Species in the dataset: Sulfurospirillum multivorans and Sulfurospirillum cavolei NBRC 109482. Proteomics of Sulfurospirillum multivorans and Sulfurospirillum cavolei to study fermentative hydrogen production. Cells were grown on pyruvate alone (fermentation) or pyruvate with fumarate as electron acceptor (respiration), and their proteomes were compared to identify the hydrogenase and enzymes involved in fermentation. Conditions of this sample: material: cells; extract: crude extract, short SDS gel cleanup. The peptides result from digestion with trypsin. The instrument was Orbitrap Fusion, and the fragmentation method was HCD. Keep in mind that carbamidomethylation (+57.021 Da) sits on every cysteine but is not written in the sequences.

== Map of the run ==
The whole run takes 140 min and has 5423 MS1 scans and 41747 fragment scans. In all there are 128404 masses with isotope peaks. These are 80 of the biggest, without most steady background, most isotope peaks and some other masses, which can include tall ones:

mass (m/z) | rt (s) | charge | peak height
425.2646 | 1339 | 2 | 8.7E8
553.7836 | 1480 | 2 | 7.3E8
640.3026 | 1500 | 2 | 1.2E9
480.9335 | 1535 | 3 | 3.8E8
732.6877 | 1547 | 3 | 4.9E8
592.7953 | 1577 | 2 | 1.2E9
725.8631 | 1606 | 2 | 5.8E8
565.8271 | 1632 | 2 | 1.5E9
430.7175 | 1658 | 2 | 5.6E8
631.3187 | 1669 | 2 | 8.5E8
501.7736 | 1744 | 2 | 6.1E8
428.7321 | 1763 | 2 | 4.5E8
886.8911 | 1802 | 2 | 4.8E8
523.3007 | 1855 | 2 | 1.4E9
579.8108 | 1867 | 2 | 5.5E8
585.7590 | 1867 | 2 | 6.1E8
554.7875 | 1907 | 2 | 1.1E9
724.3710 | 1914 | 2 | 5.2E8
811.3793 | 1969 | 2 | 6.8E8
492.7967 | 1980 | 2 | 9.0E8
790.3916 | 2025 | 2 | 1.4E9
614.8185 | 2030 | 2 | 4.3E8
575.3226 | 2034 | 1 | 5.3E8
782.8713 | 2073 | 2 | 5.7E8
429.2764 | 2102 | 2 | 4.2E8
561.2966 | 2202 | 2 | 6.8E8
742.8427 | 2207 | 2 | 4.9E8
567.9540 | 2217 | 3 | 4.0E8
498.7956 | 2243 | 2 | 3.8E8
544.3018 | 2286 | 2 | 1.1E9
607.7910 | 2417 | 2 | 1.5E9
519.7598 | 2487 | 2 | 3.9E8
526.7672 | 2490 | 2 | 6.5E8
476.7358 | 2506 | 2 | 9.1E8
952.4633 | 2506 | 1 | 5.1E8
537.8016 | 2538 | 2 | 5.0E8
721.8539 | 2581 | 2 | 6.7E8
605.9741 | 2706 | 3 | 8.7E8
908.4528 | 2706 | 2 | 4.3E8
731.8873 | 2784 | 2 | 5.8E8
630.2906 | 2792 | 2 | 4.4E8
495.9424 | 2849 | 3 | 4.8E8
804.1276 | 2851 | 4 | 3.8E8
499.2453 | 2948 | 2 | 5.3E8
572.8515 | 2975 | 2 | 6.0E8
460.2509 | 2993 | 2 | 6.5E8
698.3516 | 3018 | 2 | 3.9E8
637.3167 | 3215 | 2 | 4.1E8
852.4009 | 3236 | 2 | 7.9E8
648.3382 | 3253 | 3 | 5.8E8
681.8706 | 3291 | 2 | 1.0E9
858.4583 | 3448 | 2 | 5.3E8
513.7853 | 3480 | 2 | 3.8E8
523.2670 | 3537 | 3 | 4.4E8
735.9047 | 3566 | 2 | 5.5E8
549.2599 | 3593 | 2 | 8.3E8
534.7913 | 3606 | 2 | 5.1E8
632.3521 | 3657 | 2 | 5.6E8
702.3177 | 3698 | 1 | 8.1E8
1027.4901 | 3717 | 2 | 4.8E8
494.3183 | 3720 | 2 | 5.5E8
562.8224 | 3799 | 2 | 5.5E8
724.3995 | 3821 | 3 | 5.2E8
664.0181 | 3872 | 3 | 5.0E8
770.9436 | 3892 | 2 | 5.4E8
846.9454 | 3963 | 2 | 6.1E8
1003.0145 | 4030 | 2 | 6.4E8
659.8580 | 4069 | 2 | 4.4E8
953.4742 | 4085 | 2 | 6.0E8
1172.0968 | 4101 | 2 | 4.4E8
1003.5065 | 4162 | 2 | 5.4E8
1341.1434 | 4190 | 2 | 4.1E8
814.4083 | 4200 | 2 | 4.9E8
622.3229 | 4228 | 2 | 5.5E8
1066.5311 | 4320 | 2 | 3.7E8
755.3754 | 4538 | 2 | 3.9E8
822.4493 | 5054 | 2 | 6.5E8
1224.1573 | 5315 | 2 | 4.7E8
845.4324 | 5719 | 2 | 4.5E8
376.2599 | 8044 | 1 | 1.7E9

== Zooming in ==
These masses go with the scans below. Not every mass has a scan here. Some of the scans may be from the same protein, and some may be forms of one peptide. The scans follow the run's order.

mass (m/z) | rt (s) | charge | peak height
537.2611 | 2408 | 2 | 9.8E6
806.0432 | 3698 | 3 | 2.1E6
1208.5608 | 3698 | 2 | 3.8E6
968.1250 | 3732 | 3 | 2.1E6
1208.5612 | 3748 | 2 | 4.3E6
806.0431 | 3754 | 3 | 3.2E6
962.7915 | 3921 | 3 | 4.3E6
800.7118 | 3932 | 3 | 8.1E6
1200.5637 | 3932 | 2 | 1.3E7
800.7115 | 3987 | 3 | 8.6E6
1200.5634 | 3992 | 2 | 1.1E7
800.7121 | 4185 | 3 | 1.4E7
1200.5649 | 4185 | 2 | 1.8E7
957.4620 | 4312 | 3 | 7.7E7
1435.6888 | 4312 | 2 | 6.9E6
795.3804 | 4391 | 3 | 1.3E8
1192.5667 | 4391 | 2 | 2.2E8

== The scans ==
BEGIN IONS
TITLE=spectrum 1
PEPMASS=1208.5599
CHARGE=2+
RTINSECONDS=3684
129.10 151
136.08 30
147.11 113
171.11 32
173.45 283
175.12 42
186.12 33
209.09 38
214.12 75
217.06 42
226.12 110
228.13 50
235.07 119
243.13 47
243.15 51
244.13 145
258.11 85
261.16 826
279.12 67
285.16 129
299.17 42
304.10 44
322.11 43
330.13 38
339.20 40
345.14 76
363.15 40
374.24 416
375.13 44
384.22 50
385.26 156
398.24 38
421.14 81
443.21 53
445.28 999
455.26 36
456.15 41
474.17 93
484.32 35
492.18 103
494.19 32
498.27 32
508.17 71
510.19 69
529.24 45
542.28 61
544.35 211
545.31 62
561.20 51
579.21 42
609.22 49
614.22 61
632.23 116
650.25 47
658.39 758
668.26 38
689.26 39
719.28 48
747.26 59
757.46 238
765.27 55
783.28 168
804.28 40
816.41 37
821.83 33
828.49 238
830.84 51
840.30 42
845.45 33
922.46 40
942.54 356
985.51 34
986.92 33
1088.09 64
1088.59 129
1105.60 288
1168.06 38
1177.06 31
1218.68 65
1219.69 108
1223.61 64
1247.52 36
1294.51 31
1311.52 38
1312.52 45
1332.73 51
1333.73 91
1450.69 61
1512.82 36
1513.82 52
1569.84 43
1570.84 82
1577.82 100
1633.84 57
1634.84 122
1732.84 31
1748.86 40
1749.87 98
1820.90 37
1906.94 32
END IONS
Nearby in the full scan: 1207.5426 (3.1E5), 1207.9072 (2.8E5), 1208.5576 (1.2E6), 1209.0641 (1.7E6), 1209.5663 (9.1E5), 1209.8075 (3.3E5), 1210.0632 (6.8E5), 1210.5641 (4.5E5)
Fragment matches:
147.11	y(1) +K
261.16	y(2) +N
374.24	y(3) +I
445.28	y(4) +A
544.35	y(5) +V
658.39	y(6) +N
757.46	y(7) +V
828.49	y(8) +A
942.54	y(9) +N
1105.60	y(10) +Y
1218.68	y(11) +L
1332.73	y(12) +N
1633.84	y(15) +GPM[Oxidation]
1748.86	y(16) +D
1906.94	y(18) +SA
363.15	b(4)
510.19	b(5) +M[Oxidation]
668.26	b(7) +SA
783.28	b(8) +D
840.30	b(9) +G
1311.52	b(13)
129.10	y(1)-H2O
243.15	y(2)-H2O
244.13	y(2)-NH3
1512.82	y(14)-CH4SO
1569.84	y(15)-CH4SO
258.11	b(3)-H2O
345.14	b(4)-H2O
492.18	b(5)-H2O
579.21	b(6)-H2O
650.25	b(7)-H2O
719.28	b(8)-CH4SO
765.27	b(8)-H2O
1247.52	b(13)-CH4SO
171.11	int(AV)
186.12	int(VN-CO)
214.12	int(VN)
217.06	int(SM[Oxidation]-H2O)
228.13	int(NL)
235.07	int(SM[Oxidation])
285.16	int(NAV)
299.17	int(AIN)
304.10	int(SM[Oxidation]S-H2O)
322.11	int(SM[Oxidation]S)
384.22	int(AVNV)
398.24	int(NVAI)
421.14	int(M[Oxidation]SAD)
136.08	imm. Y
1312.52	b(13) isotope
1513.82	y(14)-CH4SO isotope
Top candidate: SSTSM[Oxidation]SADGPM[Oxidation]NLYNAVNVAINK (firm, 99%)
Source protein: L-asparagine amidohydrolase (ansA, A0AA86AQI4)

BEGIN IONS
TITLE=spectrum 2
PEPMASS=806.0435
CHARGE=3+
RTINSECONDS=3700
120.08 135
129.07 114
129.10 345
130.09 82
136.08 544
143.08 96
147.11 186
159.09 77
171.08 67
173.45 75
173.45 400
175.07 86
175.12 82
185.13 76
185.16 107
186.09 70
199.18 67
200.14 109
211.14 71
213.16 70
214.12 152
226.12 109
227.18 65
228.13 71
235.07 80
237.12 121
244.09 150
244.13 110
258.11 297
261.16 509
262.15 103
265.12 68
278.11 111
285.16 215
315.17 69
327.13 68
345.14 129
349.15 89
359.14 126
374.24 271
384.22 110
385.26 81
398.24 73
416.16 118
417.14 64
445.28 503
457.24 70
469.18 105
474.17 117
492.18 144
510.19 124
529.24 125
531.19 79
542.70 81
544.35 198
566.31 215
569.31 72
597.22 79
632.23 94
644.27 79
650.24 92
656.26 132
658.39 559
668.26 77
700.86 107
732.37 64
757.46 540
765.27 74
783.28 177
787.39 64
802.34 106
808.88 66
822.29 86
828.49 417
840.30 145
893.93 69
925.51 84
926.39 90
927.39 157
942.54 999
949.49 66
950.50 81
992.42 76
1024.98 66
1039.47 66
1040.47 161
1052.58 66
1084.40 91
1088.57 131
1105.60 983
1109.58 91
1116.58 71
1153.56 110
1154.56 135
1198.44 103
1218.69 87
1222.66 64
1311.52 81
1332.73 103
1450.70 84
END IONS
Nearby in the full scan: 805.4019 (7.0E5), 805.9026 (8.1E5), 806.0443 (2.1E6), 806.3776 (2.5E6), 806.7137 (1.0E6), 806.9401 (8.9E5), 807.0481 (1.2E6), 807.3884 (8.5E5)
The same neutral mass as scan 1, in a different charge state and at about the same time. Shared peaks include that scan's y(5), y(6), y(7), y(8), y(9), y(10), y(11) and y(12).
Fragment matches:
147.11	y(1) +K
261.16	y(2) +N
374.24	y(3) +I
445.28	y(4) +A
544.35	y(5) +V
658.39	y(6) +N
757.46	y(7) +V
828.49	y(8) +A
942.54	y(9) +N
1105.60	y(10) +Y
1218.69	y(11) +L
1332.73	y(12) +N
175.07	b(2) +SS
510.19	b(5) +TSM[Oxidation]
597.22	b(6) +S
668.26	b(7) +A
783.28	b(8) +D
840.30	b(9) +G
1084.40	b(11) +PM[Oxidation]
1198.44	b(12) +N
1311.52	b(13) +L
129.10	y(1)-H2O
130.09	y(1)-NH3
244.13	y(2)-NH3
925.51	y(9)-NH3
1088.57	y(10)-NH3
258.11	b(3)-H2O
345.14	b(4)-H2O
492.18	b(5)-H2O
650.24	b(7)-H2O
765.27	b(8)-H2O
822.29	b(9)-H2O
185.13	int(AI)
186.09	int(NA)
200.14	int(NL-CO)
214.12	int(VN)
228.13	int(NL)
235.07	int(SM[Oxidation])
244.09	int(ADG)
278.11	int(YN)
285.16	int(NAV)
349.15	int(YNA)
359.14	int(PM[Oxidation]N)
384.22	int(AVNV)
398.24	int(NVAI)
416.16	int(GPM[Oxidation]N)
417.14	int(DGPM[Oxidation])
136.08	imm. Y
Top candidate: SSTSM[Oxidation]SADGPM[Oxidation]NLYNAVNVAINK (firm, 99%)
Source protein: L-asparagine amidohydrolase (ansA, A0AA86AQI4)

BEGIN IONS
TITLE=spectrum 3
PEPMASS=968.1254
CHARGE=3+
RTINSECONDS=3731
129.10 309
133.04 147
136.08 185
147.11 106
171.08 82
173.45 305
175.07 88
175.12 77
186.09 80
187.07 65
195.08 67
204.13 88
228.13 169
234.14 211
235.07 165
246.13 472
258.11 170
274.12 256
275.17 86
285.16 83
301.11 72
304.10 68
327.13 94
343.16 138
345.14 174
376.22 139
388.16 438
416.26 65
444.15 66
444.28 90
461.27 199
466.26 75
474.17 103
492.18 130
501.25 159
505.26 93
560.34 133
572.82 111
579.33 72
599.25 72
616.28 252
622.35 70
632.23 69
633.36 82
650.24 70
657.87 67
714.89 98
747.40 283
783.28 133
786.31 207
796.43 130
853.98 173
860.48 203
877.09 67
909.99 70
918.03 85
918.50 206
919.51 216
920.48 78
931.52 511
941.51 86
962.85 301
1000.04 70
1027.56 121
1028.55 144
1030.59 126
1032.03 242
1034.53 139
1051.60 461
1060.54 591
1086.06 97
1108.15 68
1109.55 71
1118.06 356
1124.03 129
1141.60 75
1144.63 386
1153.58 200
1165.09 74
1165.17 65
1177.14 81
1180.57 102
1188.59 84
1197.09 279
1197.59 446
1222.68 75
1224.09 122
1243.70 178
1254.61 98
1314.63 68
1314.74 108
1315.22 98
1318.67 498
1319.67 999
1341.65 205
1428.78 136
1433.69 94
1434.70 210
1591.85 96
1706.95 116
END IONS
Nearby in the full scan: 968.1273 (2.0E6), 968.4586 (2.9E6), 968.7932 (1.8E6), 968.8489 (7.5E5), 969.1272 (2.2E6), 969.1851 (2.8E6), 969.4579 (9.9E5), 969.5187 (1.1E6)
Relative to scan 2, this peptide measures about 486.25 Da heavier. Shared peaks include that scan's b(2), b(8) and y(1). Shifted by that mass: scan 2's y(2) to 747.40 (y(7) here), y(3) to 860.48 (y(8) here), y(4) to 931.52 (y(9) here), y(5) to 1030.59 (y(10) here), y(6) to 1144.63 (y(11) here).
Fragment matches:
147.11	y(1) +K
204.13	y(2) +G
275.17	y(3) +A
376.22	y(4) +T
505.26	y(5) +E
633.36	y(6) +K
747.40	y(7) +N
860.48	y(8) +I
931.52	y(9) +A
466.26	y(9)^2
1030.59	y(10) +V
1144.63	y(11) +N
572.82	y(11)^2
1243.70	y(12) +V
622.35	y(12)^2
1314.74	y(13) +A
657.87	y(13)^2
1428.78	y(14) +N
714.89	y(14)^2
1591.85	y(15) +Y
796.43	y(15)^2
909.99	y(17)^2 +NL
1032.03	y(19)^2 +PM[Oxidation]
1060.54	y(20)^2 +G
1118.06	y(21)^2 +D
1153.58	y(22)^2 +A
1197.09	y(23)^2 +S
175.07	b(2) +SS
783.28	b(8)
129.10	y(1)-H2O
1000.04	y(19)-CH4SO^2
1028.55	y(20)-CH4SO^2
1086.06	y(21)-CH4SO^2
1109.55	y(21)-NH3^2
1165.09	y(23)-CH4SO^2
1188.59	y(23)-NH3^2
258.11	b(3)-H2O
345.14	b(4)-H2O
492.18	b(5)-H2O
650.24	b(7)-H2O
285.16	int(NAV)
136.08	imm. Y
1197.59	y(23)^2 isotope
Top candidate: SSTSM[Oxidation]SADGPM[Oxidation]NLYNAVNVAINKETAGK (firm, 99%)
Source protein: L-asparagine amidohydrolase (ansA, A0AA86AQI4)
Likely also present: CINLDPSSEPEIYGAIR, 2+, precursor 967.47. Ions: y(1) 175.12, b(2) 274.12, b(3) 388.16, y(4) 416.26, b(4) 501.25, y(5) 579.33, b(5) 616.28, y(8) 918.50, y(12) 1318.67, y(13) 1433.69

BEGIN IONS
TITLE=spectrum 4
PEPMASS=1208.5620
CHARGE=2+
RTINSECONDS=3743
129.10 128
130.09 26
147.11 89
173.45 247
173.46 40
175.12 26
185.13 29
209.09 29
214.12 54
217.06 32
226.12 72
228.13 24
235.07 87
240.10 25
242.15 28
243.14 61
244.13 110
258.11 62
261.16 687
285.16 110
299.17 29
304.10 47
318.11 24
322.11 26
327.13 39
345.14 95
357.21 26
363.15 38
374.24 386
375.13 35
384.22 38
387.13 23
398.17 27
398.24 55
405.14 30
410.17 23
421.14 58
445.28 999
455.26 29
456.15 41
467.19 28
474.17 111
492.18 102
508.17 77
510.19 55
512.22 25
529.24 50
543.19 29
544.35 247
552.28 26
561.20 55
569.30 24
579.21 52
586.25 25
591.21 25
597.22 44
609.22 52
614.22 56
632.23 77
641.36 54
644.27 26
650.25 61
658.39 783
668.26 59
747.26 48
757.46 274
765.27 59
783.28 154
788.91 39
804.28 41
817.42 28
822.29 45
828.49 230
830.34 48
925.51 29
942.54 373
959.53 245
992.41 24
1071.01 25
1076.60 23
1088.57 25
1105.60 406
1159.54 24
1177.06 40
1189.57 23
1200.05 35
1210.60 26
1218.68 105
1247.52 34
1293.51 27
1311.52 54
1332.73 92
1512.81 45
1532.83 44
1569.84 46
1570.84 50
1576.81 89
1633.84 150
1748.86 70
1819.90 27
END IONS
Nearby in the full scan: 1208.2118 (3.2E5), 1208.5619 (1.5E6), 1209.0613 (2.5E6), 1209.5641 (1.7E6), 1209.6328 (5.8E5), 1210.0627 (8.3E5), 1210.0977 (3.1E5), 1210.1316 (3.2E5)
Same neutral mass as scan 2, in a different charge state. Recurring here: scan 2's y(5), y(6), y(7), y(8), y(9), y(10), y(11) and y(12).
Fragment matches:
147.11	y(1) +K
261.16	y(2) +N
374.24	y(3) +I
445.28	y(4) +A
544.35	y(5) +V
658.39	y(6) +N
757.46	y(7) +V
828.49	y(8) +A
942.54	y(9) +N
1105.60	y(10) +Y
1218.68	y(11) +L
1332.73	y(12) +N
1576.81	y(14) +PM[Oxidation]
788.91	y(14)^2
1633.84	y(15) +G
817.42	y(15)^2
1748.86	y(16) +D
1819.90	y(17) +A
1071.01	y(20)^2 +SM[Oxidation]S
363.15	b(4)
510.19	b(5) +M[Oxidation]
597.22	b(6) +S
668.26	b(7) +A
783.28	b(8) +D
1311.52	b(13)
129.10	y(1)-H2O
130.09	y(1)-NH3
243.14	y(2)-H2O
244.13	y(2)-NH3
357.21	y(3)-NH3
641.36	y(6)-NH3
925.51	y(9)-NH3
1088.57	y(10)-NH3
1512.81	y(14)-CH4SO
1569.84	y(15)-CH4SO
258.11	b(3)-H2O
345.14	b(4)-H2O
492.18	b(5)-H2O
579.21	b(6)-H2O
650.25	b(7)-H2O
765.27	b(8)-H2O
822.29	b(9)-H2O
1247.52	b(13)-CH4SO
1293.51	b(13)-H2O
1200.05	parent-NH3^2
185.13	int(AI)
214.12	int(VN)
217.06	int(SM[Oxidation]-H2O)
228.13	int(NL)
235.07	int(SM[Oxidation])
285.16	int(NAV)
299.17	int(AIN)
304.10	int(SM[Oxidation]S-H2O)
322.11	int(SM[Oxidation]S)
384.22	int(AVNV)
398.24	int(NVAI)
421.14	int(M[Oxidation]SAD)
1570.84	y(15)-CH4SO isotope
Top candidate: SSTSM[Oxidation]SADGPM[Oxidation]NLYNAVNVAINK (firm, 99%)
Source protein: L-asparagine amidohydrolase (ansA, A0AA86AQI4)

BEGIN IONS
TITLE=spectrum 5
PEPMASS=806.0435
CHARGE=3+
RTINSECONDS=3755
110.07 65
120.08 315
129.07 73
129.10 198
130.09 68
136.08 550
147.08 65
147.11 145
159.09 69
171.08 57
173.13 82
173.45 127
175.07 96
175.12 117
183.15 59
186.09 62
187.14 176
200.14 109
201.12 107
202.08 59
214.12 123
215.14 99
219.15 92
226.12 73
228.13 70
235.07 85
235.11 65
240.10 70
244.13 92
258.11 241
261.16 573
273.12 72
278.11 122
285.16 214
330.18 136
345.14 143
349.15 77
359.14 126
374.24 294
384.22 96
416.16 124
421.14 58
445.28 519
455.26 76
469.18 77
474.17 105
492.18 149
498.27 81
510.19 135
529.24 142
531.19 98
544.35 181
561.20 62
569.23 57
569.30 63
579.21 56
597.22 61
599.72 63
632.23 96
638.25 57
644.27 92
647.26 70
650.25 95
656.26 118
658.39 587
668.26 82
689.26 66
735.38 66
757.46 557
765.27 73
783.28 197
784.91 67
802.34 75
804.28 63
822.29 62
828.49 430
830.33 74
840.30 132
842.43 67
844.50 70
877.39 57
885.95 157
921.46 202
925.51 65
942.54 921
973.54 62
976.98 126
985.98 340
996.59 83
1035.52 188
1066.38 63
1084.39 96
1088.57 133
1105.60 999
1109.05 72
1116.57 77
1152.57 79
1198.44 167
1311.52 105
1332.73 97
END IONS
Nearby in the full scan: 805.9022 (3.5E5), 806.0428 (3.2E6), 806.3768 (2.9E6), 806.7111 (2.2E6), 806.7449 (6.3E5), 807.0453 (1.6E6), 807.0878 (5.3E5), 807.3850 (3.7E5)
The same precursor as scan 2. Recurring here: scan 2's y(4), y(5), y(6), y(7), y(8), y(9), y(10) and y(12).
Fragment matches:
147.11	y(1) +K
261.16	y(2) +N
374.24	y(3) +I
445.28	y(4) +A
544.35	y(5) +V
658.39	y(6) +N
757.46	y(7) +V
828.49	y(8) +A
942.54	y(9) +N
1105.60	y(10) +Y
1332.73	y(12) +NL
175.07	b(2) +SS
510.19	b(5) +TSM[Oxidation]
597.22	b(6) +S
668.26	b(7) +A
783.28	b(8) +D
840.30	b(9) +G
1084.39	b(11) +PM[Oxidation]
1198.44	b(12) +N
1311.52	b(13) +L
129.10	y(1)-H2O
130.09	y(1)-NH3
244.13	y(2)-NH3
925.51	y(9)-NH3
1088.57	y(10)-NH3
258.11	b(3)-H2O
345.14	b(4)-H2O
492.18	b(5)-H2O
579.21	b(6)-H2O
650.25	b(7)-H2O
765.27	b(8)-H2O
822.29	b(9)-H2O
1066.38	b(11)-H2O
147.08	a(2)
186.09	int(NA)
200.14	int(NL-CO)
214.12	int(VN)
228.13	int(NL)
235.07	int(SM[Oxidation])
278.11	int(YN)
285.16	int(NAV)
349.15	int(YNA)
359.14	int(PM[Oxidation]N)
384.22	int(AVNV)
416.16	int(GPM[Oxidation]N)
421.14	int(M[Oxidation]SAD)
136.08	imm. Y
Top candidate: SSTSM[Oxidation]SADGPM[Oxidation]NLYNAVNVAINK (firm, 99%)
Source protein: L-asparagine amidohydrolase (ansA, A0AA86AQI4)

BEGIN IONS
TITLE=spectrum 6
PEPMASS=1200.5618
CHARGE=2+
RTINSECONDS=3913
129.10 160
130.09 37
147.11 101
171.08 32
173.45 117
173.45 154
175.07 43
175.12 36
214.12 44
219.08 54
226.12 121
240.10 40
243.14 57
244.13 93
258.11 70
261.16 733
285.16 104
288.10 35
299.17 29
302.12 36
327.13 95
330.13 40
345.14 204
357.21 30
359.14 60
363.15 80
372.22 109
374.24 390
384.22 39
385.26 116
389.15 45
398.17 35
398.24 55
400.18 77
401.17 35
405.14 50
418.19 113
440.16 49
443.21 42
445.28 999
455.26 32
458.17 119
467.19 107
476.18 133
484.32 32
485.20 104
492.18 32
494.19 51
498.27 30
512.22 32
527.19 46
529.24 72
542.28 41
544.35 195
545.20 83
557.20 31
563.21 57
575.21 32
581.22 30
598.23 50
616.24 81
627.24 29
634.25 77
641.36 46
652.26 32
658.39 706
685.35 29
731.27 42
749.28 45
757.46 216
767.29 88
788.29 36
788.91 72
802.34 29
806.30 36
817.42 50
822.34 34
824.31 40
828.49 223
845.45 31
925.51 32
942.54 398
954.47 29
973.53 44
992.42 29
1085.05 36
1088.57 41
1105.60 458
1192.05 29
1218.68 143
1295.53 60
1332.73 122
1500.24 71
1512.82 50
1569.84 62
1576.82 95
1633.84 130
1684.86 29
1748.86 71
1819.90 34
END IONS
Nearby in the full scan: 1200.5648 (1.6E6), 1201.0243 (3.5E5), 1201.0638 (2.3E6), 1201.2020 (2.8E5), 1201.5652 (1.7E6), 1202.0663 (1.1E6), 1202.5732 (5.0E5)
Against scan 1, the neutral mass is about 16.00 Da lighter. The peaks in common include that scan's y(7), y(8), y(9), y(10), y(11), y(12), y(15) and y(16). Shifted by that mass: scan 1's b(5) to 494.19, b(7) to 652.26, b(8) to 767.29, b(9) to 824.31, b(13) to 1295.53.
Fragment matches:
147.11	y(1) +K
261.16	y(2) +N
374.24	y(3) +I
445.28	y(4) +A
544.35	y(5) +V
658.39	y(6) +N
757.46	y(7) +V
828.49	y(8) +A
942.54	y(9) +N
1105.60	y(10) +Y
1218.68	y(11) +L
1332.73	y(12) +N
1576.82	y(14) +PM[Oxidation]
788.91	y(14)^2
1633.84	y(15) +G
817.42	y(15)^2
1748.86	y(16) +D
1819.90	y(17) +A
175.07	b(2) +SS
363.15	b(4) +TS
494.19	b(5) +M
581.22	b(6) +S
652.26	b(7) +A
767.29	b(8) +D
824.31	b(9) +G
1295.53	b(13)
129.10	y(1)-H2O
130.09	y(1)-NH3
243.14	y(2)-H2O
244.13	y(2)-NH3
357.21	y(3)-NH3
641.36	y(6)-NH3
925.51	y(9)-NH3
1088.57	y(10)-NH3
1512.82	y(14)-CH4SO
1569.84	y(15)-CH4SO
1684.86	y(16)-CH4SO
258.11	b(3)-H2O
345.14	b(4)-H2O
476.18	b(5)-H2O
563.21	b(6)-H2O
634.25	b(7)-H2O
749.28	b(8)-H2O
806.30	b(9)-H2O
1192.05	parent-NH3^2
214.12	int(VN)
219.08	int(SM)
285.16	int(NAV)
299.17	int(AIN)
302.12	int(GPM[Oxidation])
359.14	int(PM[Oxidation]N)
384.22	int(AVNV)
398.24	int(NVAI)
405.14	int(MSAD)
Top candidate: SSTSMSADGPM[Oxidation]NLYNAVNVAINK (firm, 99%)
Source protein: L-asparagine amidohydrolase (ansA, A0AA86AQI4)

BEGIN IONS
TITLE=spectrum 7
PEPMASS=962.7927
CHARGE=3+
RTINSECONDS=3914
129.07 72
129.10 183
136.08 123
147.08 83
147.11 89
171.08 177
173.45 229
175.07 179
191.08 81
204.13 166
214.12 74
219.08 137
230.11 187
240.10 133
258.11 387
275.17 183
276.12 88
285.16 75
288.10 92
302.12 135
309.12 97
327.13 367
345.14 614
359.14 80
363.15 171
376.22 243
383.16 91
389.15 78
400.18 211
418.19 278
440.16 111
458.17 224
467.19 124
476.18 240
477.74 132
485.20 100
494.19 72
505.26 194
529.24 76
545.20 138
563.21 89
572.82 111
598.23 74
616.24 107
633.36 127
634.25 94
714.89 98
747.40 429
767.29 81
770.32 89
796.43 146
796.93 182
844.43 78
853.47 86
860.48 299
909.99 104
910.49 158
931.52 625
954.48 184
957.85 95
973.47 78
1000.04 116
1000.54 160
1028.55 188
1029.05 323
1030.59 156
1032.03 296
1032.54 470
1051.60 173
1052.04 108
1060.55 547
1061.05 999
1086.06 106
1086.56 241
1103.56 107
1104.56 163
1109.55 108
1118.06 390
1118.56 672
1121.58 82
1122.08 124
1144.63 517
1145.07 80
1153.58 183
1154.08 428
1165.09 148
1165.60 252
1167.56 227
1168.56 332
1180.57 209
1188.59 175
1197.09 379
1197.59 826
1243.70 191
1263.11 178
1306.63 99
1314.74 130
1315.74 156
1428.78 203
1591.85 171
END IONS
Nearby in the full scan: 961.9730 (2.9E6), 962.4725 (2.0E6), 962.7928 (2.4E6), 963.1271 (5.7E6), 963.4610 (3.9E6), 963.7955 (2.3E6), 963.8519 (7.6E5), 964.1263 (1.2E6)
Against scan 3, this peptide measures about 16.00 Da lighter. Shared peaks include that scan's y(15), y(15)^2, y(17)^2, y(19)^2, y(20)^2, y(21)^2, y(22)^2 and y(23)^2. Moved by the same mass: that scan's b(8) to 767.29.
Fragment matches:
147.11	y(1) +K
204.13	y(2) +G
275.17	y(3) +A
376.22	y(4) +T
505.26	y(5) +E
633.36	y(6) +K
747.40	y(7) +N
860.48	y(8) +I
931.52	y(9) +A
1030.59	y(10) +V
1144.63	y(11) +N
572.82	y(11)^2
1243.70	y(12) +V
1314.74	y(13) +A
1428.78	y(14) +N
714.89	y(14)^2
1591.85	y(15) +Y
796.43	y(15)^2
909.99	y(17)^2 +NL
1032.03	y(19)^2 +PM[Oxidation]
1060.55	y(20)^2 +G
1118.06	y(21)^2 +D
1153.58	y(22)^2 +A
1197.09	y(23)^2 +S
175.07	b(2) +SS
276.12	b(3) +T
363.15	b(4) +S
494.19	b(5) +M
767.29	b(8) +SAD
129.10	y(1)-H2O
1000.04	y(19)-CH4SO^2
1028.55	y(20)-CH4SO^2
1052.04	y(20)-NH3^2
1086.06	y(21)-CH4SO^2
1109.55	y(21)-NH3^2
1121.58	y(22)-CH4SO^2
1145.07	y(22)-NH3^2
1165.09	y(23)-CH4SO^2
1188.59	y(23)-NH3^2
258.11	b(3)-H2O
345.14	b(4)-H2O
476.18	b(5)-H2O
563.21	b(6)-H2O
634.25	b(7)-H2O
147.08	a(2)
129.07	int(AG)
191.08	int(SM-CO)
214.12	int(VN)
219.08	int(SM)
230.11	int(TAG)
285.16	int(NAV)
302.12	int(GPM[Oxidation])
359.14	int(PM[Oxidation]N)
136.08	imm. Y
796.93	y(15)^2 isotope
910.49	y(17)^2 isotope
1000.54	y(19)-CH4SO^2 isotope
1029.05	y(20)-CH4SO^2 isotope
1032.54	y(19)^2 isotope
1061.05	y(20)^2 isotope
1086.56	y(21)-CH4SO^2 isotope
1118.56	y(21)^2 isotope
1122.08	y(22)-CH4SO^2 isotope
1154.08	y(22)^2 isotope
1165.60	y(23)-CH4SO^2 isotope
1197.59	y(23)^2 isotope
1315.74	y(13) isotope
Top candidate: SSTSMSADGPM[Oxidation]NLYNAVNVAINKETAGK (firm, 99%)
Source protein: L-asparagine amidohydrolase (ansA, A0AA86AQI4)

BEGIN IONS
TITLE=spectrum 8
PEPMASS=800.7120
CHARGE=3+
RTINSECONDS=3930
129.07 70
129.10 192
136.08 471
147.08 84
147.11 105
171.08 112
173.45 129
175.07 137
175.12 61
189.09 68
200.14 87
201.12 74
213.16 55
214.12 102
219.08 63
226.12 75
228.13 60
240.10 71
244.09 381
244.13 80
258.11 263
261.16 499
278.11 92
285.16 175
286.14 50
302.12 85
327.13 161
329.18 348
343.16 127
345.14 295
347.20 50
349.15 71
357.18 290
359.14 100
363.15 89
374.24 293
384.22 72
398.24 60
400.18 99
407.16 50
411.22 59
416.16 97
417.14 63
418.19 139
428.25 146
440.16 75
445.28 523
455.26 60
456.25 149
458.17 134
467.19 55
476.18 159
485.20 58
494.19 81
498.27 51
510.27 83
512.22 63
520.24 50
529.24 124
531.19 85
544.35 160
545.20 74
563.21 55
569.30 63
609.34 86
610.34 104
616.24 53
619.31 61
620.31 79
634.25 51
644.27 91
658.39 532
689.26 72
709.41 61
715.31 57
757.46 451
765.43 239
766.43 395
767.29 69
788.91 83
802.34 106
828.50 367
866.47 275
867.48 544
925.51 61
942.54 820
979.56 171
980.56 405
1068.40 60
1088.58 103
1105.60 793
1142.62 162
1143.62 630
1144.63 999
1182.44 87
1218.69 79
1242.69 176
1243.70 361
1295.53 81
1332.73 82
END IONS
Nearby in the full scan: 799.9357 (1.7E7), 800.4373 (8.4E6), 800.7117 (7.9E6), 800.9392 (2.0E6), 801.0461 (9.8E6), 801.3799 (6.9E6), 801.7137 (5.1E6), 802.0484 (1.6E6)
The same neutral mass as scan 6, at another charge and at about the same time. The peaks in common include scan 6's y(6), y(7), y(8), y(9), y(10), y(11), y(12) and y(14)^2.
Fragment matches:
147.11	y(1) +K
261.16	y(2) +N
374.24	y(3) +I
445.28	y(4) +A
544.35	y(5) +V
658.39	y(6) +N
757.46	y(7) +V
828.50	y(8) +A
942.54	y(9) +N
1105.60	y(10) +Y
1218.69	y(11) +L
1332.73	y(12) +N
788.91	y(14)^2 +PM[Oxidation]
175.07	b(2) +SS
363.15	b(4) +TS
494.19	b(5) +M
767.29	b(8) +SAD
1068.40	b(11) +GPM[Oxidation]
1182.44	b(12) +N
1295.53	b(13) +L
129.10	y(1)-H2O
244.13	y(2)-NH3
428.25	y(4)-NH3
925.51	y(9)-NH3
1088.58	y(10)-NH3
258.11	b(3)-H2O
345.14	b(4)-H2O
476.18	b(5)-H2O
563.21	b(6)-H2O
634.25	b(7)-H2O
147.08	a(2)
171.08	int(ST-H2O)
189.09	int(ST)
200.14	int(NL-CO)
214.12	int(VN)
219.08	int(SM)
228.13	int(NL)
278.11	int(YN)
285.16	int(NAV)
302.12	int(GPM[Oxidation])
349.15	int(YNA)
359.14	int(PM[Oxidation]N)
384.22	int(AVNV)
398.24	int(NVAI)
407.16	int(STSM)
416.16	int(GPM[Oxidation]N)
417.14	int(DGPM[Oxidation])
136.08	imm. Y
Top candidate: SSTSMSADGPM[Oxidation]NLYNAVNVAINK (firm, 99%)
Source protein: L-asparagine amidohydrolase (ansA, A0AA86AQI4)
Likely also present: AGDIVYLTGVVYTAR, 2+, precursor 799.43. Ions: b(2) 129.07, y(1) 175.12, b(3) 244.09, y(3) 347.20, b(4) 357.18, b(5) 456.25, y(4) 510.27, y(5) 609.34, b(6) 619.31, y(7) 765.43, y(8) 866.47, y(9) 979.56, y(10) 1142.62

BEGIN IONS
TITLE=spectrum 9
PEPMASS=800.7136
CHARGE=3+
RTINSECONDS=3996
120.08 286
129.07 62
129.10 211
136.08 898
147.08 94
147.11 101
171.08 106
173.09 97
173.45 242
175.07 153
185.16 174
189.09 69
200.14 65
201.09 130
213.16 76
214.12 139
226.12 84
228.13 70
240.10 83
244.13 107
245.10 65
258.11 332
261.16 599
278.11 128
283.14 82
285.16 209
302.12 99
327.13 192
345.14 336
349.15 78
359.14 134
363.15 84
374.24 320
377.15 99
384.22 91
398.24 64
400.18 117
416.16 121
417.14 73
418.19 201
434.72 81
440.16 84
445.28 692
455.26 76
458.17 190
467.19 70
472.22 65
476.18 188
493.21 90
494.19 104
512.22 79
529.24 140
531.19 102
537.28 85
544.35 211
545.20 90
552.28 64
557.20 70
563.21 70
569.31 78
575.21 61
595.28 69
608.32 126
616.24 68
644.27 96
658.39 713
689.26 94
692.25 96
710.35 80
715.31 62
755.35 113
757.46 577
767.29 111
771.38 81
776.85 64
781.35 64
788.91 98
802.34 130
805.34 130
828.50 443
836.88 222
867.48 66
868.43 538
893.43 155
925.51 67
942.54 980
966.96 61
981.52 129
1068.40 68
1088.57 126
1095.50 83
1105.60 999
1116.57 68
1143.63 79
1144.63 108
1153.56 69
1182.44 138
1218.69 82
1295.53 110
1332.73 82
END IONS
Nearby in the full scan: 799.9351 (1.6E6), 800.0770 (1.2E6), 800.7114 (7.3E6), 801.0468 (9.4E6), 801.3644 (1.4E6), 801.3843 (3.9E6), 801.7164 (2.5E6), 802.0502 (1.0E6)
The same precursor as scan 8. Recurring here: scan 8's y(6), y(7), y(8), y(9), y(10), y(11), y(12) and y(14)^2.
Fragment matches:
147.11	y(1) +K
261.16	y(2) +N
374.24	y(3) +I
445.28	y(4) +A
544.35	y(5) +V
658.39	y(6) +N
757.46	y(7) +V
828.50	y(8) +A
942.54	y(9) +N
1105.60	y(10) +Y
1218.69	y(11) +L
1332.73	y(12) +N
788.91	y(14)^2 +PM[Oxidation]
175.07	b(2) +SS
363.15	b(4) +TS
494.19	b(5) +M
767.29	b(8) +SAD
1068.40	b(11) +GPM[Oxidation]
1182.44	b(12) +N
1295.53	b(13) +L
129.10	y(1)-H2O
244.13	y(2)-NH3
925.51	y(9)-NH3
1088.57	y(10)-NH3
258.11	b(3)-H2O
345.14	b(4)-H2O
476.18	b(5)-H2O
563.21	b(6)-H2O
147.08	a(2)
171.08	int(ST-H2O)
189.09	int(ST)
200.14	int(NL-CO)
214.12	int(VN)
228.13	int(NL)
245.10	int(PM[Oxidation])
278.11	int(YN)
285.16	int(NAV)
302.12	int(GPM[Oxidation])
349.15	int(YNA)
359.14	int(PM[Oxidation]N)
384.22	int(AVNV)
398.24	int(NVAI)
416.16	int(GPM[Oxidation]N)
417.14	int(DGPM[Oxidation])
472.22	int(PM[Oxidation]NL)
136.08	imm. Y
Top candidate: SSTSMSADGPM[Oxidation]NLYNAVNVAINK (firm, 99%)
Source protein: L-asparagine amidohydrolase (ansA, A0AA86AQI4)

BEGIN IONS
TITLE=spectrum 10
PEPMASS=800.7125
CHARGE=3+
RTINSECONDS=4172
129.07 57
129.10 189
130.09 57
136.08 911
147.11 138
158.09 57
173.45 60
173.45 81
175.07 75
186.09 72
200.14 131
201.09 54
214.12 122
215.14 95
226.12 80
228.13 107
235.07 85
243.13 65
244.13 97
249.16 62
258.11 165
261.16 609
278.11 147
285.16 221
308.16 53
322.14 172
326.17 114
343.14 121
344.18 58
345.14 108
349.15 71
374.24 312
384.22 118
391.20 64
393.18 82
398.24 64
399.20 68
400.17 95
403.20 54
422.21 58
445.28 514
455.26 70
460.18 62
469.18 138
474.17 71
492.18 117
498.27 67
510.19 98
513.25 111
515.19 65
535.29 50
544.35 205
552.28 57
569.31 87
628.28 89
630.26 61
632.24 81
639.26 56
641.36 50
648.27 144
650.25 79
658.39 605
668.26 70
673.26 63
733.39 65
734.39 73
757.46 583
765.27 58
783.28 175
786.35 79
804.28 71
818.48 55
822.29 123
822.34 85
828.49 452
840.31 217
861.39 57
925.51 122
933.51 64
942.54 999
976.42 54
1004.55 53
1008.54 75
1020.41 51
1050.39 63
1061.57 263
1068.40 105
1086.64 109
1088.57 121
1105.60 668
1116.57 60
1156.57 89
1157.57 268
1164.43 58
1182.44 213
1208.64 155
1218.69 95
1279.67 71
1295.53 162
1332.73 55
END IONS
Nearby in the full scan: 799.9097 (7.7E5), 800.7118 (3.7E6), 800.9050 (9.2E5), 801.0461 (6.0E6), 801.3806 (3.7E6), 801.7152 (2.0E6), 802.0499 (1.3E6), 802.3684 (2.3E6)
Same precursor as scan 8, but 4 min later. A modification may sit on another residue here, which would move the fragments between the two sites. Recurring here: scan 8's y(5), y(6), y(7), y(8), y(9), y(10), y(11) and y(12).
Fragment matches:
147.11	y(1) +K
261.16	y(2) +N
374.24	y(3) +I
445.28	y(4) +A
544.35	y(5) +V
658.39	y(6) +N
757.46	y(7) +V
828.49	y(8) +A
942.54	y(9) +N
1105.60	y(10) +Y
1218.69	y(11) +L
1332.73	y(12) +N
175.07	b(2) +SS
510.19	b(5) +TSM[Oxidation]
668.26	b(7) +SA
783.28	b(8) +D
840.31	b(9) +G
1068.40	b(11) +PM
1182.44	b(12) +N
1295.53	b(13) +L
129.10	y(1)-H2O
130.09	y(1)-NH3
244.13	y(2)-NH3
641.36	y(6)-NH3
925.51	y(9)-NH3
1088.57	y(10)-NH3
258.11	b(3)-H2O
345.14	b(4)-H2O
492.18	b(5)-H2O
650.25	b(7)-H2O
765.27	b(8)-H2O
822.29	b(9)-H2O
1050.39	b(11)-H2O
1164.43	b(12)-H2O
158.09	int(NA-CO)
186.09	int(NA)
200.14	int(NL-CO)
214.12	int(VN)
228.13	int(NL)
235.07	int(SM[Oxidation])
278.11	int(YN)
285.16	int(NAV)
343.14	int(PMN)
349.15	int(YNA)
384.22	int(AVNV)
391.20	int(NLY)
398.24	int(NVAI)
399.20	int(NAVN)
400.17	int(GPMN)
136.08	imm. Y
Top candidate: SSTSM[Oxidation]SADGPMNLYNAVNVAINK (firm, 99%)
Source protein: L-asparagine amidohydrolase (ansA, A0AA86AQI4)
Likely also present: SAYAFGADGLILSGMK, 2+, precursor 800.91. Ions: b(3) 322.14, b(4) 393.18, y(4) 422.21, y(5) 535.29, y(8) 818.48, y(9) 933.51, y(10) 1004.55, y(11) 1061.57, y(12) 1208.64, y(13) 1279.67

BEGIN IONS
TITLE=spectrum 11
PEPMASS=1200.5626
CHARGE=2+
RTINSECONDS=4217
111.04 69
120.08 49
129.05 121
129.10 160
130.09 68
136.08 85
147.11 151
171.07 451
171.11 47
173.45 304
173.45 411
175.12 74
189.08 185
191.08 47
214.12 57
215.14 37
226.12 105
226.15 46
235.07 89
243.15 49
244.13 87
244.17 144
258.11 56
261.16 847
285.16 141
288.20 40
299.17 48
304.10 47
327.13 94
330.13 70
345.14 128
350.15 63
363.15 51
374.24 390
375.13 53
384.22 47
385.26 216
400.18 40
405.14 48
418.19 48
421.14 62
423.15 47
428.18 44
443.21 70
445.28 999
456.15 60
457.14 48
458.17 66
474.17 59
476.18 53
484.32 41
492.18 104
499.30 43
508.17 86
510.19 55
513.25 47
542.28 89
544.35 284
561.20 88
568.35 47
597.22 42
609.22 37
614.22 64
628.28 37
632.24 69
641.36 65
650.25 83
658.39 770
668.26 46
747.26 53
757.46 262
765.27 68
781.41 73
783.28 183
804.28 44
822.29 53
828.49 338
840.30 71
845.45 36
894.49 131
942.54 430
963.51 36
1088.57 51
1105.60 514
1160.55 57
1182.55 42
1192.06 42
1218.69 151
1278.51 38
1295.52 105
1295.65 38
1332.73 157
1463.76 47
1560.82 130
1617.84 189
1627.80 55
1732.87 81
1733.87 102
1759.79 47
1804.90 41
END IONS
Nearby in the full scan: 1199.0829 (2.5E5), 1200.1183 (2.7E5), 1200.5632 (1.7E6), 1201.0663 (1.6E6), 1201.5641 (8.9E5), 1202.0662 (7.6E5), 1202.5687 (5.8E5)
The same precursor as scan 6, but 5 min later. A modification may sit on another residue here, which would move the fragments between the two sites. The peaks in common include scan 6's y(5), y(6), y(7), y(8), y(9), y(10), y(11) and y(12).
Fragment matches:
147.11	y(1) +K
261.16	y(2) +N
374.24	y(3) +I
445.28	y(4) +A
544.35	y(5) +V
658.39	y(6) +N
757.46	y(7) +V
828.49	y(8) +A
942.54	y(9) +N
1105.60	y(10) +Y
1218.69	y(11) +L
1332.73	y(12) +N
1463.76	y(13) +M
1560.82	y(14) +P
1617.84	y(15) +G
1732.87	y(16) +D
363.15	b(4)
510.19	b(5) +M[Oxidation]
597.22	b(6) +S
668.26	b(7) +A
783.28	b(8) +D
840.30	b(9) +G
1295.52	b(13)
129.10	y(1)-H2O
130.09	y(1)-NH3
243.15	y(2)-H2O
244.13	y(2)-NH3
641.36	y(6)-NH3
1088.57	y(10)-NH3
258.11	b(3)-H2O
345.14	b(4)-H2O
492.18	b(5)-H2O
650.25	b(7)-H2O
765.27	b(8)-H2O
822.29	b(9)-H2O
1278.51	b(13)-NH3
171.11	int(AV)
214.12	int(VN)
235.07	int(SM[Oxidation])
285.16	int(NAV)
299.17	int(AIN)
384.22	int(AVNV)
421.14	int(M[Oxidation]SAD)
423.15	int(STSM[Oxidation])
136.08	imm. Y
1733.87	y(16) isotope
Top candidate: SSTSM[Oxidation]SADGPMNLYNAVNVAINK (firm, 99%)
Source protein: L-asparagine amidohydrolase (ansA, A0AA86AQI4)

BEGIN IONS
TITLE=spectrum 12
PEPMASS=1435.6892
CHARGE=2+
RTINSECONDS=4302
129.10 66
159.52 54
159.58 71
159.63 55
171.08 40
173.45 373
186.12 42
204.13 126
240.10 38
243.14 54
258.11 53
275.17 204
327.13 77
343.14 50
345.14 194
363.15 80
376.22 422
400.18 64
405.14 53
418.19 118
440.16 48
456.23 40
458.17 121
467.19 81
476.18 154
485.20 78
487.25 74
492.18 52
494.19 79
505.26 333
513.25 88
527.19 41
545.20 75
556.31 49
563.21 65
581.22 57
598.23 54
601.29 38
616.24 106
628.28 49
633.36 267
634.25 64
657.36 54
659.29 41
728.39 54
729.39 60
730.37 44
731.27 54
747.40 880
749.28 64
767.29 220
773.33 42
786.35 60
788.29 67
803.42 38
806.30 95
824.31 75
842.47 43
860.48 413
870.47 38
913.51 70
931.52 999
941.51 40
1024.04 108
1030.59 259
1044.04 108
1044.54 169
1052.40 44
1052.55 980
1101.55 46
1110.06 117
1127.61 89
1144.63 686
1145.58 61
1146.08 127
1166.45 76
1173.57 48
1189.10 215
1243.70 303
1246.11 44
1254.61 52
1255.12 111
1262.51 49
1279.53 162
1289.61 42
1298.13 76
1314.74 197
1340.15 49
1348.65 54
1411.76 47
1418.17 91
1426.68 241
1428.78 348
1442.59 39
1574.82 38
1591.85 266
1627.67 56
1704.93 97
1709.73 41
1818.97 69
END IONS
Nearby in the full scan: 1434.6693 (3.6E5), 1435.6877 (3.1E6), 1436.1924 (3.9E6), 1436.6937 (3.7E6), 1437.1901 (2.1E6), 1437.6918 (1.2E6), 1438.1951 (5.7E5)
Relative to scan 7, this peptide measures about 15.99 Da lighter. Shared peaks include scan 7's y(8), y(9), y(10), y(11), y(12), y(13), y(14) and y(15). Moved by the same mass, divided by the ion's charge: scan 7's y(19)^2 to 1024.04, y(20)^2 to 1052.55, y(21)^2 to 1110.06, y(22)^2 to 1145.58, y(23)^2 to 1189.10.
Fragment matches:
204.13	y(2) +GK
275.17	y(3) +A
376.22	y(4) +T
505.26	y(5) +E
633.36	y(6) +K
747.40	y(7) +N
860.48	y(8) +I
931.52	y(9) +A
1030.59	y(10) +V
1144.63	y(11) +N
1243.70	y(12) +V
1314.74	y(13) +A
1428.78	y(14) +N
1591.85	y(15) +Y
1704.93	y(16) +L
1818.97	y(17) +N
1024.04	y(19)^2 +PM
1052.55	y(20)^2 +G
1110.06	y(21)^2 +D
1145.58	y(22)^2 +A
1189.10	y(23)^2 +S
1254.61	y(24)^2 +M
1298.13	y(25)^2 +S
1348.65	y(26)^2 +T
363.15	b(4)
494.19	b(5) +M
581.22	b(6) +S
767.29	b(8) +AD
824.31	b(9) +G
1052.40	b(11) +PM
1166.45	b(12) +N
1279.53	b(13) +L
1442.59	b(14) +Y
1627.67	b(16) +NA
129.10	y(1)-H2O
186.12	y(2)-H2O
487.25	y(5)-H2O
729.39	y(7)-H2O
730.37	y(7)-NH3
842.47	y(8)-H2O
913.51	y(9)-H2O
1127.61	y(11)-NH3
1411.76	y(14)-NH3
1574.82	y(15)-NH3
1044.04	y(20)-NH3^2
1101.55	y(21)-NH3^2
1246.11	y(24)-NH3^2
1340.15	y(26)-NH3^2
258.11	b(3)-H2O
345.14	b(4)-H2O
476.18	b(5)-H2O
563.21	b(6)-H2O
634.25	b(7)-H2O
749.28	b(8)-H2O
806.30	b(9)-H2O
1262.51	b(13)-NH3
1289.61	b(25)-H2O^2
1426.68	parent-H2O^2
243.14	int(NK)
343.14	int(PMN)
405.14	int(MSAD)
456.23	int(PMNL)
1044.54	y(20)-NH3^2 isotope
1146.08	y(22)^2 isotope
1255.12	y(24)^2 isotope
Top candidate: SSTSMSADGPMNLYNAVNVAINKETAGK (firm, 99%)
Source protein: L-asparagine amidohydrolase (ansA, A0AA86AQI4)

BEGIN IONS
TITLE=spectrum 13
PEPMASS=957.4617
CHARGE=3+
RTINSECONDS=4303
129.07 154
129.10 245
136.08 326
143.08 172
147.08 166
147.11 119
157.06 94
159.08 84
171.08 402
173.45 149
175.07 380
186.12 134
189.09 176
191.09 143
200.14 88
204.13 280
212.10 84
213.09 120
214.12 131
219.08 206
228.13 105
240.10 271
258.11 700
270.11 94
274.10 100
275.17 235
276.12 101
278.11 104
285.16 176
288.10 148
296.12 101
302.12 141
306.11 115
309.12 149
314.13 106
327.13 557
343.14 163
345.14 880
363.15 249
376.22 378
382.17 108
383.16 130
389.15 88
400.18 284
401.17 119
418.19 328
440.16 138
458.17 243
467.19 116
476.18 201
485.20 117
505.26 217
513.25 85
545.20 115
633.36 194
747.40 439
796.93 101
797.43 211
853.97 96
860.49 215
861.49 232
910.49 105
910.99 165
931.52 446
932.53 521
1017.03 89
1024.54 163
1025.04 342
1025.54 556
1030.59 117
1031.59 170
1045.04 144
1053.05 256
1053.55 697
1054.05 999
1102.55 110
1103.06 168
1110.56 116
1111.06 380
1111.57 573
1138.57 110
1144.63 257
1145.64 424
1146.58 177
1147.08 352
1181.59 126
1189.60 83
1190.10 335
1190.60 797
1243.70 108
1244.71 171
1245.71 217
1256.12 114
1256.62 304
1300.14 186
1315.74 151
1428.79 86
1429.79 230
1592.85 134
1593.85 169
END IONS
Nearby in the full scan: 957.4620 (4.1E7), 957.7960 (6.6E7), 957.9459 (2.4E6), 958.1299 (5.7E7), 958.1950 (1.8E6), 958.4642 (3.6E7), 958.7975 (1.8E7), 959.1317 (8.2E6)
Same neutral mass as scan 12, in a different charge state and at about the same time. The peaks in common include that scan's y(6), y(7), y(8), y(9), y(10), y(11), y(12) and y(14).
Fragment matches:
147.11	y(1) +K
204.13	y(2) +G
275.17	y(3) +A
376.22	y(4) +T
505.26	y(5) +E
633.36	y(6) +K
747.40	y(7) +N
860.49	y(8) +I
931.52	y(9) +A
1030.59	y(10) +V
1144.63	y(11) +N
1243.70	y(12) +V
1428.79	y(14) +NA
175.07	b(2) +SS
276.12	b(3) +T
363.15	b(4) +S
129.10	y(1)-H2O
186.12	y(2)-H2O
157.06	b(2)-H2O
258.11	b(3)-H2O
345.14	b(4)-H2O
476.18	b(5)-H2O
147.08	a(2)
270.11	int(DGP)
274.10	int(SAD)
285.16	int(NAV)
288.10	int(SMS-H2O)
306.11	int(SMS)
343.14	int(PMN)
136.08	imm. Y
861.49	y(8) isotope
932.53	y(9) isotope
Top candidate: SSTSMSADGPMNLYNAVNVAINKETAGK (firm, 99%)
Source protein: L-asparagine amidohydrolase (ansA, A0AA86AQI4)

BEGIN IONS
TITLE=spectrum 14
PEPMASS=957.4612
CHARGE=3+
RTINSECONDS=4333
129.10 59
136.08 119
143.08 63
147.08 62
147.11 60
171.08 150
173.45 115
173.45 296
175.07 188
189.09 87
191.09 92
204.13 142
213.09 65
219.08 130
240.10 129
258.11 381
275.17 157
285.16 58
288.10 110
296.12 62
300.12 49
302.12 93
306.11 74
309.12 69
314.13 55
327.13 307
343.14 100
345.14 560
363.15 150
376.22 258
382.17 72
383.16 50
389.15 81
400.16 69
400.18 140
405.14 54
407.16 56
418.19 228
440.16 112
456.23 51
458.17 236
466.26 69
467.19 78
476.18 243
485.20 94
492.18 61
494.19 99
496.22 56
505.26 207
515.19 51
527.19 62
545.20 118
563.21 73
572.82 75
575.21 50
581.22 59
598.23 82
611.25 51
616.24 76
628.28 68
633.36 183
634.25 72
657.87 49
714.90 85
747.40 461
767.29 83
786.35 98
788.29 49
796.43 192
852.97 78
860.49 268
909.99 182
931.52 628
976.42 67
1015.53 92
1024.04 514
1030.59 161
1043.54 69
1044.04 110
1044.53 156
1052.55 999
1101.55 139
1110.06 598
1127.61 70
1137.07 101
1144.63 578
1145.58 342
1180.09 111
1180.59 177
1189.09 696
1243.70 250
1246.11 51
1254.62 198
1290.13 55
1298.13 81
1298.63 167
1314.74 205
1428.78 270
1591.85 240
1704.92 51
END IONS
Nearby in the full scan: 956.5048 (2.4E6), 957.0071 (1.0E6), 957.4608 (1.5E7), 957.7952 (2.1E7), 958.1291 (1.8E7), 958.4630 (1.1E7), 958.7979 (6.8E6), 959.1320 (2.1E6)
Same precursor as scan 13 and at about the same time. The peaks in common include scan 13's y(6), y(7), y(8), y(9), y(10), y(11), y(12) and y(14).
Fragment matches:
147.11	y(1) +K
204.13	y(2) +G
275.17	y(3) +A
376.22	y(4) +T
505.26	y(5) +E
633.36	y(6) +K
747.40	y(7) +N
860.49	y(8) +I
931.52	y(9) +A
466.26	y(9)^2
1030.59	y(10) +V
1144.63	y(11) +N
572.82	y(11)^2
1243.70	y(12) +V
1314.74	y(13) +A
657.87	y(13)^2
1428.78	y(14) +N
714.90	y(14)^2
1591.85	y(15) +Y
796.43	y(15)^2
1704.92	y(16) +L
852.97	y(16)^2
909.99	y(17)^2 +N
1024.04	y(19)^2 +PM
1052.55	y(20)^2 +G
1110.06	y(21)^2 +D
1145.58	y(22)^2 +A
1189.09	y(23)^2 +S
1254.62	y(24)^2 +M
1298.13	y(25)^2 +S
175.07	b(2) +SS
363.15	b(4) +TS
494.19	b(5) +M
581.22	b(6) +S
767.29	b(8) +AD
129.10	y(1)-H2O
1127.61	y(11)-NH3
1015.53	y(19)-NH3^2
1043.54	y(20)-H2O^2
1044.04	y(20)-NH3^2
1101.55	y(21)-NH3^2
1137.07	y(22)-NH3^2
1180.09	y(23)-H2O^2
1180.59	y(23)-NH3^2
1246.11	y(24)-NH3^2
258.11	b(3)-H2O
345.14	b(4)-H2O
476.18	b(5)-H2O
563.21	b(6)-H2O
634.25	b(7)-H2O
147.08	a(2)
171.08	int(ST-H2O)
189.09	int(ST)
191.09	int(SM-CO)
219.08	int(SM)
285.16	int(NAV)
288.10	int(SMS-H2O)
306.11	int(SMS)
343.14	int(PMN)
400.16	int(GPMN)
405.14	int(MSAD)
407.16	int(STSM)
456.23	int(PMNL)
136.08	imm. Y
1044.53	y(20)-NH3^2 isotope
1298.63	y(25)^2 isotope
Top candidate: SSTSMSADGPMNLYNAVNVAINKETAGK (firm, 99%)
Source protein: L-asparagine amidohydrolase (ansA, A0AA86AQI4)

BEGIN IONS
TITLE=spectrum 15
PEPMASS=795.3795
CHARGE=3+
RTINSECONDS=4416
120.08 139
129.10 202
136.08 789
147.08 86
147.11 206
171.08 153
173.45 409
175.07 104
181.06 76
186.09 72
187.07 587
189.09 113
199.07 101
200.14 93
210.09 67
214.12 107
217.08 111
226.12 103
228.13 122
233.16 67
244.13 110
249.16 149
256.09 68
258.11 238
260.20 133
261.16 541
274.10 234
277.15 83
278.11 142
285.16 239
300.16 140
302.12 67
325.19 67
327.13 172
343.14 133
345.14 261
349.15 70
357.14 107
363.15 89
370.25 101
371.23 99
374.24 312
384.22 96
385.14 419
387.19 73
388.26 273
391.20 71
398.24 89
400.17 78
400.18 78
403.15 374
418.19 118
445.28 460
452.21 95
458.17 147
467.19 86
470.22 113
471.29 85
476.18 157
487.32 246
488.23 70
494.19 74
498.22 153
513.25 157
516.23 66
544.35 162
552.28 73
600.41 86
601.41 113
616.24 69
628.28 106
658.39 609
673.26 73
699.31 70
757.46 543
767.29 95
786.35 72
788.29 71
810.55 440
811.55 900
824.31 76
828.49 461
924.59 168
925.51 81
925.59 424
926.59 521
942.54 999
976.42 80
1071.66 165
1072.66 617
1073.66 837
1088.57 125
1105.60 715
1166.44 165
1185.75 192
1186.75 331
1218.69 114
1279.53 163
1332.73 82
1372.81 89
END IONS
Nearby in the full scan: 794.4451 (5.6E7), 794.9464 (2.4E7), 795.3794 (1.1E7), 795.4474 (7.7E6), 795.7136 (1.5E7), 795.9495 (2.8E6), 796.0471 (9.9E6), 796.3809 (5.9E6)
Compared with scan 6, this peptide measures about 15.99 Da lighter. The peaks in common include that scan's y(5), y(6), y(7), y(8), y(9), y(10), y(11) and y(12). Moved by the same mass: scan 6's b(13) to 1279.53.
Fragment matches:
147.11	y(1) +K
261.16	y(2) +N
374.24	y(3) +I
445.28	y(4) +A
544.35	y(5) +V
658.39	y(6) +N
757.46	y(7) +V
828.49	y(8) +A
942.54	y(9) +N
1105.60	y(10) +Y
1218.69	y(11) +L
1332.73	y(12) +N
175.07	b(2) +SS
363.15	b(4) +TS
494.19	b(5) +M
767.29	b(8) +SAD
824.31	b(9) +G
1166.44	b(12) +PMN
1279.53	b(13) +L
129.10	y(1)-H2O
244.13	y(2)-NH3
925.51	y(9)-NH3
1088.57	y(10)-NH3
258.11	b(3)-H2O
345.14	b(4)-H2O
476.18	b(5)-H2O
147.08	a(2)
285.16	int(NAV)
343.14	int(PMN)
349.15	int(YNA)
384.22	int(AVNV)
391.20	int(NLY)
398.24	int(NVAI)
400.17	int(GPMN)
136.08	imm. Y
Top candidate: SSTSMSADGPMNLYNAVNVAINK (firm, 99%)
Source protein: L-asparagine amidohydrolase (ansA, A0AA86AQI4)
Likely also present: ESGEIFNPLLVQLK, 2+, precursor 793.95. Ions: b(2) 217.08, y(2) 260.20, b(3) 274.10, y(3) 388.26, b(4) 403.15, y(4) 487.32, b(5) 516.23, y(5) 600.41, y(7) 810.55, y(8) 924.59, y(9) 1071.66

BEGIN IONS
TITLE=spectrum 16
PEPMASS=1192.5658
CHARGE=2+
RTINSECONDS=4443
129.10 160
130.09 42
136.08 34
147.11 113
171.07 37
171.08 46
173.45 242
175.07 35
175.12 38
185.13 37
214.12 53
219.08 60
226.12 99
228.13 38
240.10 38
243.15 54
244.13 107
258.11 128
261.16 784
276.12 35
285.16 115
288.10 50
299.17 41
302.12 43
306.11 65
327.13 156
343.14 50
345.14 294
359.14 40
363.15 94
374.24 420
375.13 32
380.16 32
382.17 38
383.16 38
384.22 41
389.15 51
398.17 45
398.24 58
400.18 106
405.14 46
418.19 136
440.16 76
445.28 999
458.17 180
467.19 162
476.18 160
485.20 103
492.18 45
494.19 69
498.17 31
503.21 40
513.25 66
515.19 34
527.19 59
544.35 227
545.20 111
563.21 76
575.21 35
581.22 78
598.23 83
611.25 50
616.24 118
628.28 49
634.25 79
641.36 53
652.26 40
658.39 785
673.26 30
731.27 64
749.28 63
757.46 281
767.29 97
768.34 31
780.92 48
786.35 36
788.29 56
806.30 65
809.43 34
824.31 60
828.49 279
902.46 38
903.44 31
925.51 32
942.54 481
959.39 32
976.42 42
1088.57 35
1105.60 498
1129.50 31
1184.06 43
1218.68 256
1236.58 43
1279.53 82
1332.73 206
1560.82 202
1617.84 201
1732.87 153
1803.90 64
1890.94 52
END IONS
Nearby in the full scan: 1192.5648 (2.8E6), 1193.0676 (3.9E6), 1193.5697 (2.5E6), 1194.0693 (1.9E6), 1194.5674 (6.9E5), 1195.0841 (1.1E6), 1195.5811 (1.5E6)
The same neutral mass as scan 15, in a different charge state and at about the same time. Recurring here: that scan's y(5), y(6), y(7), y(8), y(9), y(10), y(11) and y(12).
Fragment matches:
147.11	y(1) +K
261.16	y(2) +N
374.24	y(3) +I
445.28	y(4) +A
544.35	y(5) +V
658.39	y(6) +N
757.46	y(7) +V
828.49	y(8) +A
942.54	y(9) +N
1105.60	y(10) +Y
1218.68	y(11) +L
1332.73	y(12) +N
1560.82	y(14) +PM
780.92	y(14)^2
1617.84	y(15) +G
809.43	y(15)^2
1732.87	y(16) +D
1803.90	y(17) +A
902.46	y(17)^2
1890.94	y(18) +S
175.07	b(2) +SS
276.12	b(3) +T
363.15	b(4) +S
494.19	b(5) +M
581.22	b(6) +S
652.26	b(7) +A
767.29	b(8) +D
824.31	b(9) +G
1279.53	b(13)
129.10	y(1)-H2O
130.09	y(1)-NH3
243.15	y(2)-H2O
244.13	y(2)-NH3
641.36	y(6)-NH3
925.51	y(9)-NH3
1088.57	y(10)-NH3
258.11	b(3)-H2O
345.14	b(4)-H2O
476.18	b(5)-H2O
563.21	b(6)-H2O
634.25	b(7)-H2O
749.28	b(8)-H2O
806.30	b(9)-H2O
1184.06	parent-NH3^2
185.13	int(AI)
214.12	int(VN)
219.08	int(SM)
228.13	int(NL)
285.16	int(NAV)
288.10	int(SMS-H2O)
299.17	int(AIN)
306.11	int(SMS)
343.14	int(PMN)
384.22	int(AVNV)
398.24	int(NVAI)
405.14	int(MSAD)
136.08	imm. Y
Top candidate: SSTSMSADGPMNLYNAVNVAINK (firm, 99%)
Source protein: L-asparagine amidohydrolase (ansA, A0AA86AQI4)

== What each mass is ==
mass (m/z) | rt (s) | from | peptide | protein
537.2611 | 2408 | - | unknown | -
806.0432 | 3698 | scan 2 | SSTSM[Oxidation]SADGPM[Oxidation]NLYNAVNVAINK | ansA
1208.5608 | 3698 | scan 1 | SSTSM[Oxidation]SADGPM[Oxidation]NLYNAVNVAINK | ansA
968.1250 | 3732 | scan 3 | SSTSM[Oxidation]SADGPM[Oxidation]NLYNAVNVAINKETAGK | ansA
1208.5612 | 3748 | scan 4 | SSTSM[Oxidation]SADGPM[Oxidation]NLYNAVNVAINK | ansA
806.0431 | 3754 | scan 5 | SSTSM[Oxidation]SADGPM[Oxidation]NLYNAVNVAINK | ansA
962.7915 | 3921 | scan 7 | SSTSMSADGPM[Oxidation]NLYNAVNVAINKETAGK | ansA
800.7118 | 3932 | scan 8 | SSTSMSADGPM[Oxidation]NLYNAVNVAINK | ansA
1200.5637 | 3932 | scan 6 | SSTSMSADGPM[Oxidation]NLYNAVNVAINK | ansA
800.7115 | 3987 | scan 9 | SSTSMSADGPM[Oxidation]NLYNAVNVAINK | ansA
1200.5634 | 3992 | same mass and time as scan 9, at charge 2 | SSTSMSADGPM[Oxidation]NLYNAVNVAINK | ansA
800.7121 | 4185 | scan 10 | SSTSM[Oxidation]SADGPMNLYNAVNVAINK | ansA
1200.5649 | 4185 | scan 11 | SSTSM[Oxidation]SADGPMNLYNAVNVAINK | ansA
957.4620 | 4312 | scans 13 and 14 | SSTSMSADGPMNLYNAVNVAINKETAGK | ansA
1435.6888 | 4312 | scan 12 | SSTSMSADGPMNLYNAVNVAINKETAGK | ansA
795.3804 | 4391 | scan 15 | SSTSMSADGPMNLYNAVNVAINK | ansA
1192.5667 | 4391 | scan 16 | SSTSMSADGPMNLYNAVNVAINK | ansA

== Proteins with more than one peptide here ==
- Scans 1, 2, 3, 4, 5, 6, 7, 8, 9, 10, 11, 12, 13, 14, 15 and 16: 2 peptides of L-asparagine amidohydrolase (ansA, A0AA86AQI4). These scans cover residues 139-166 of its 348 residues.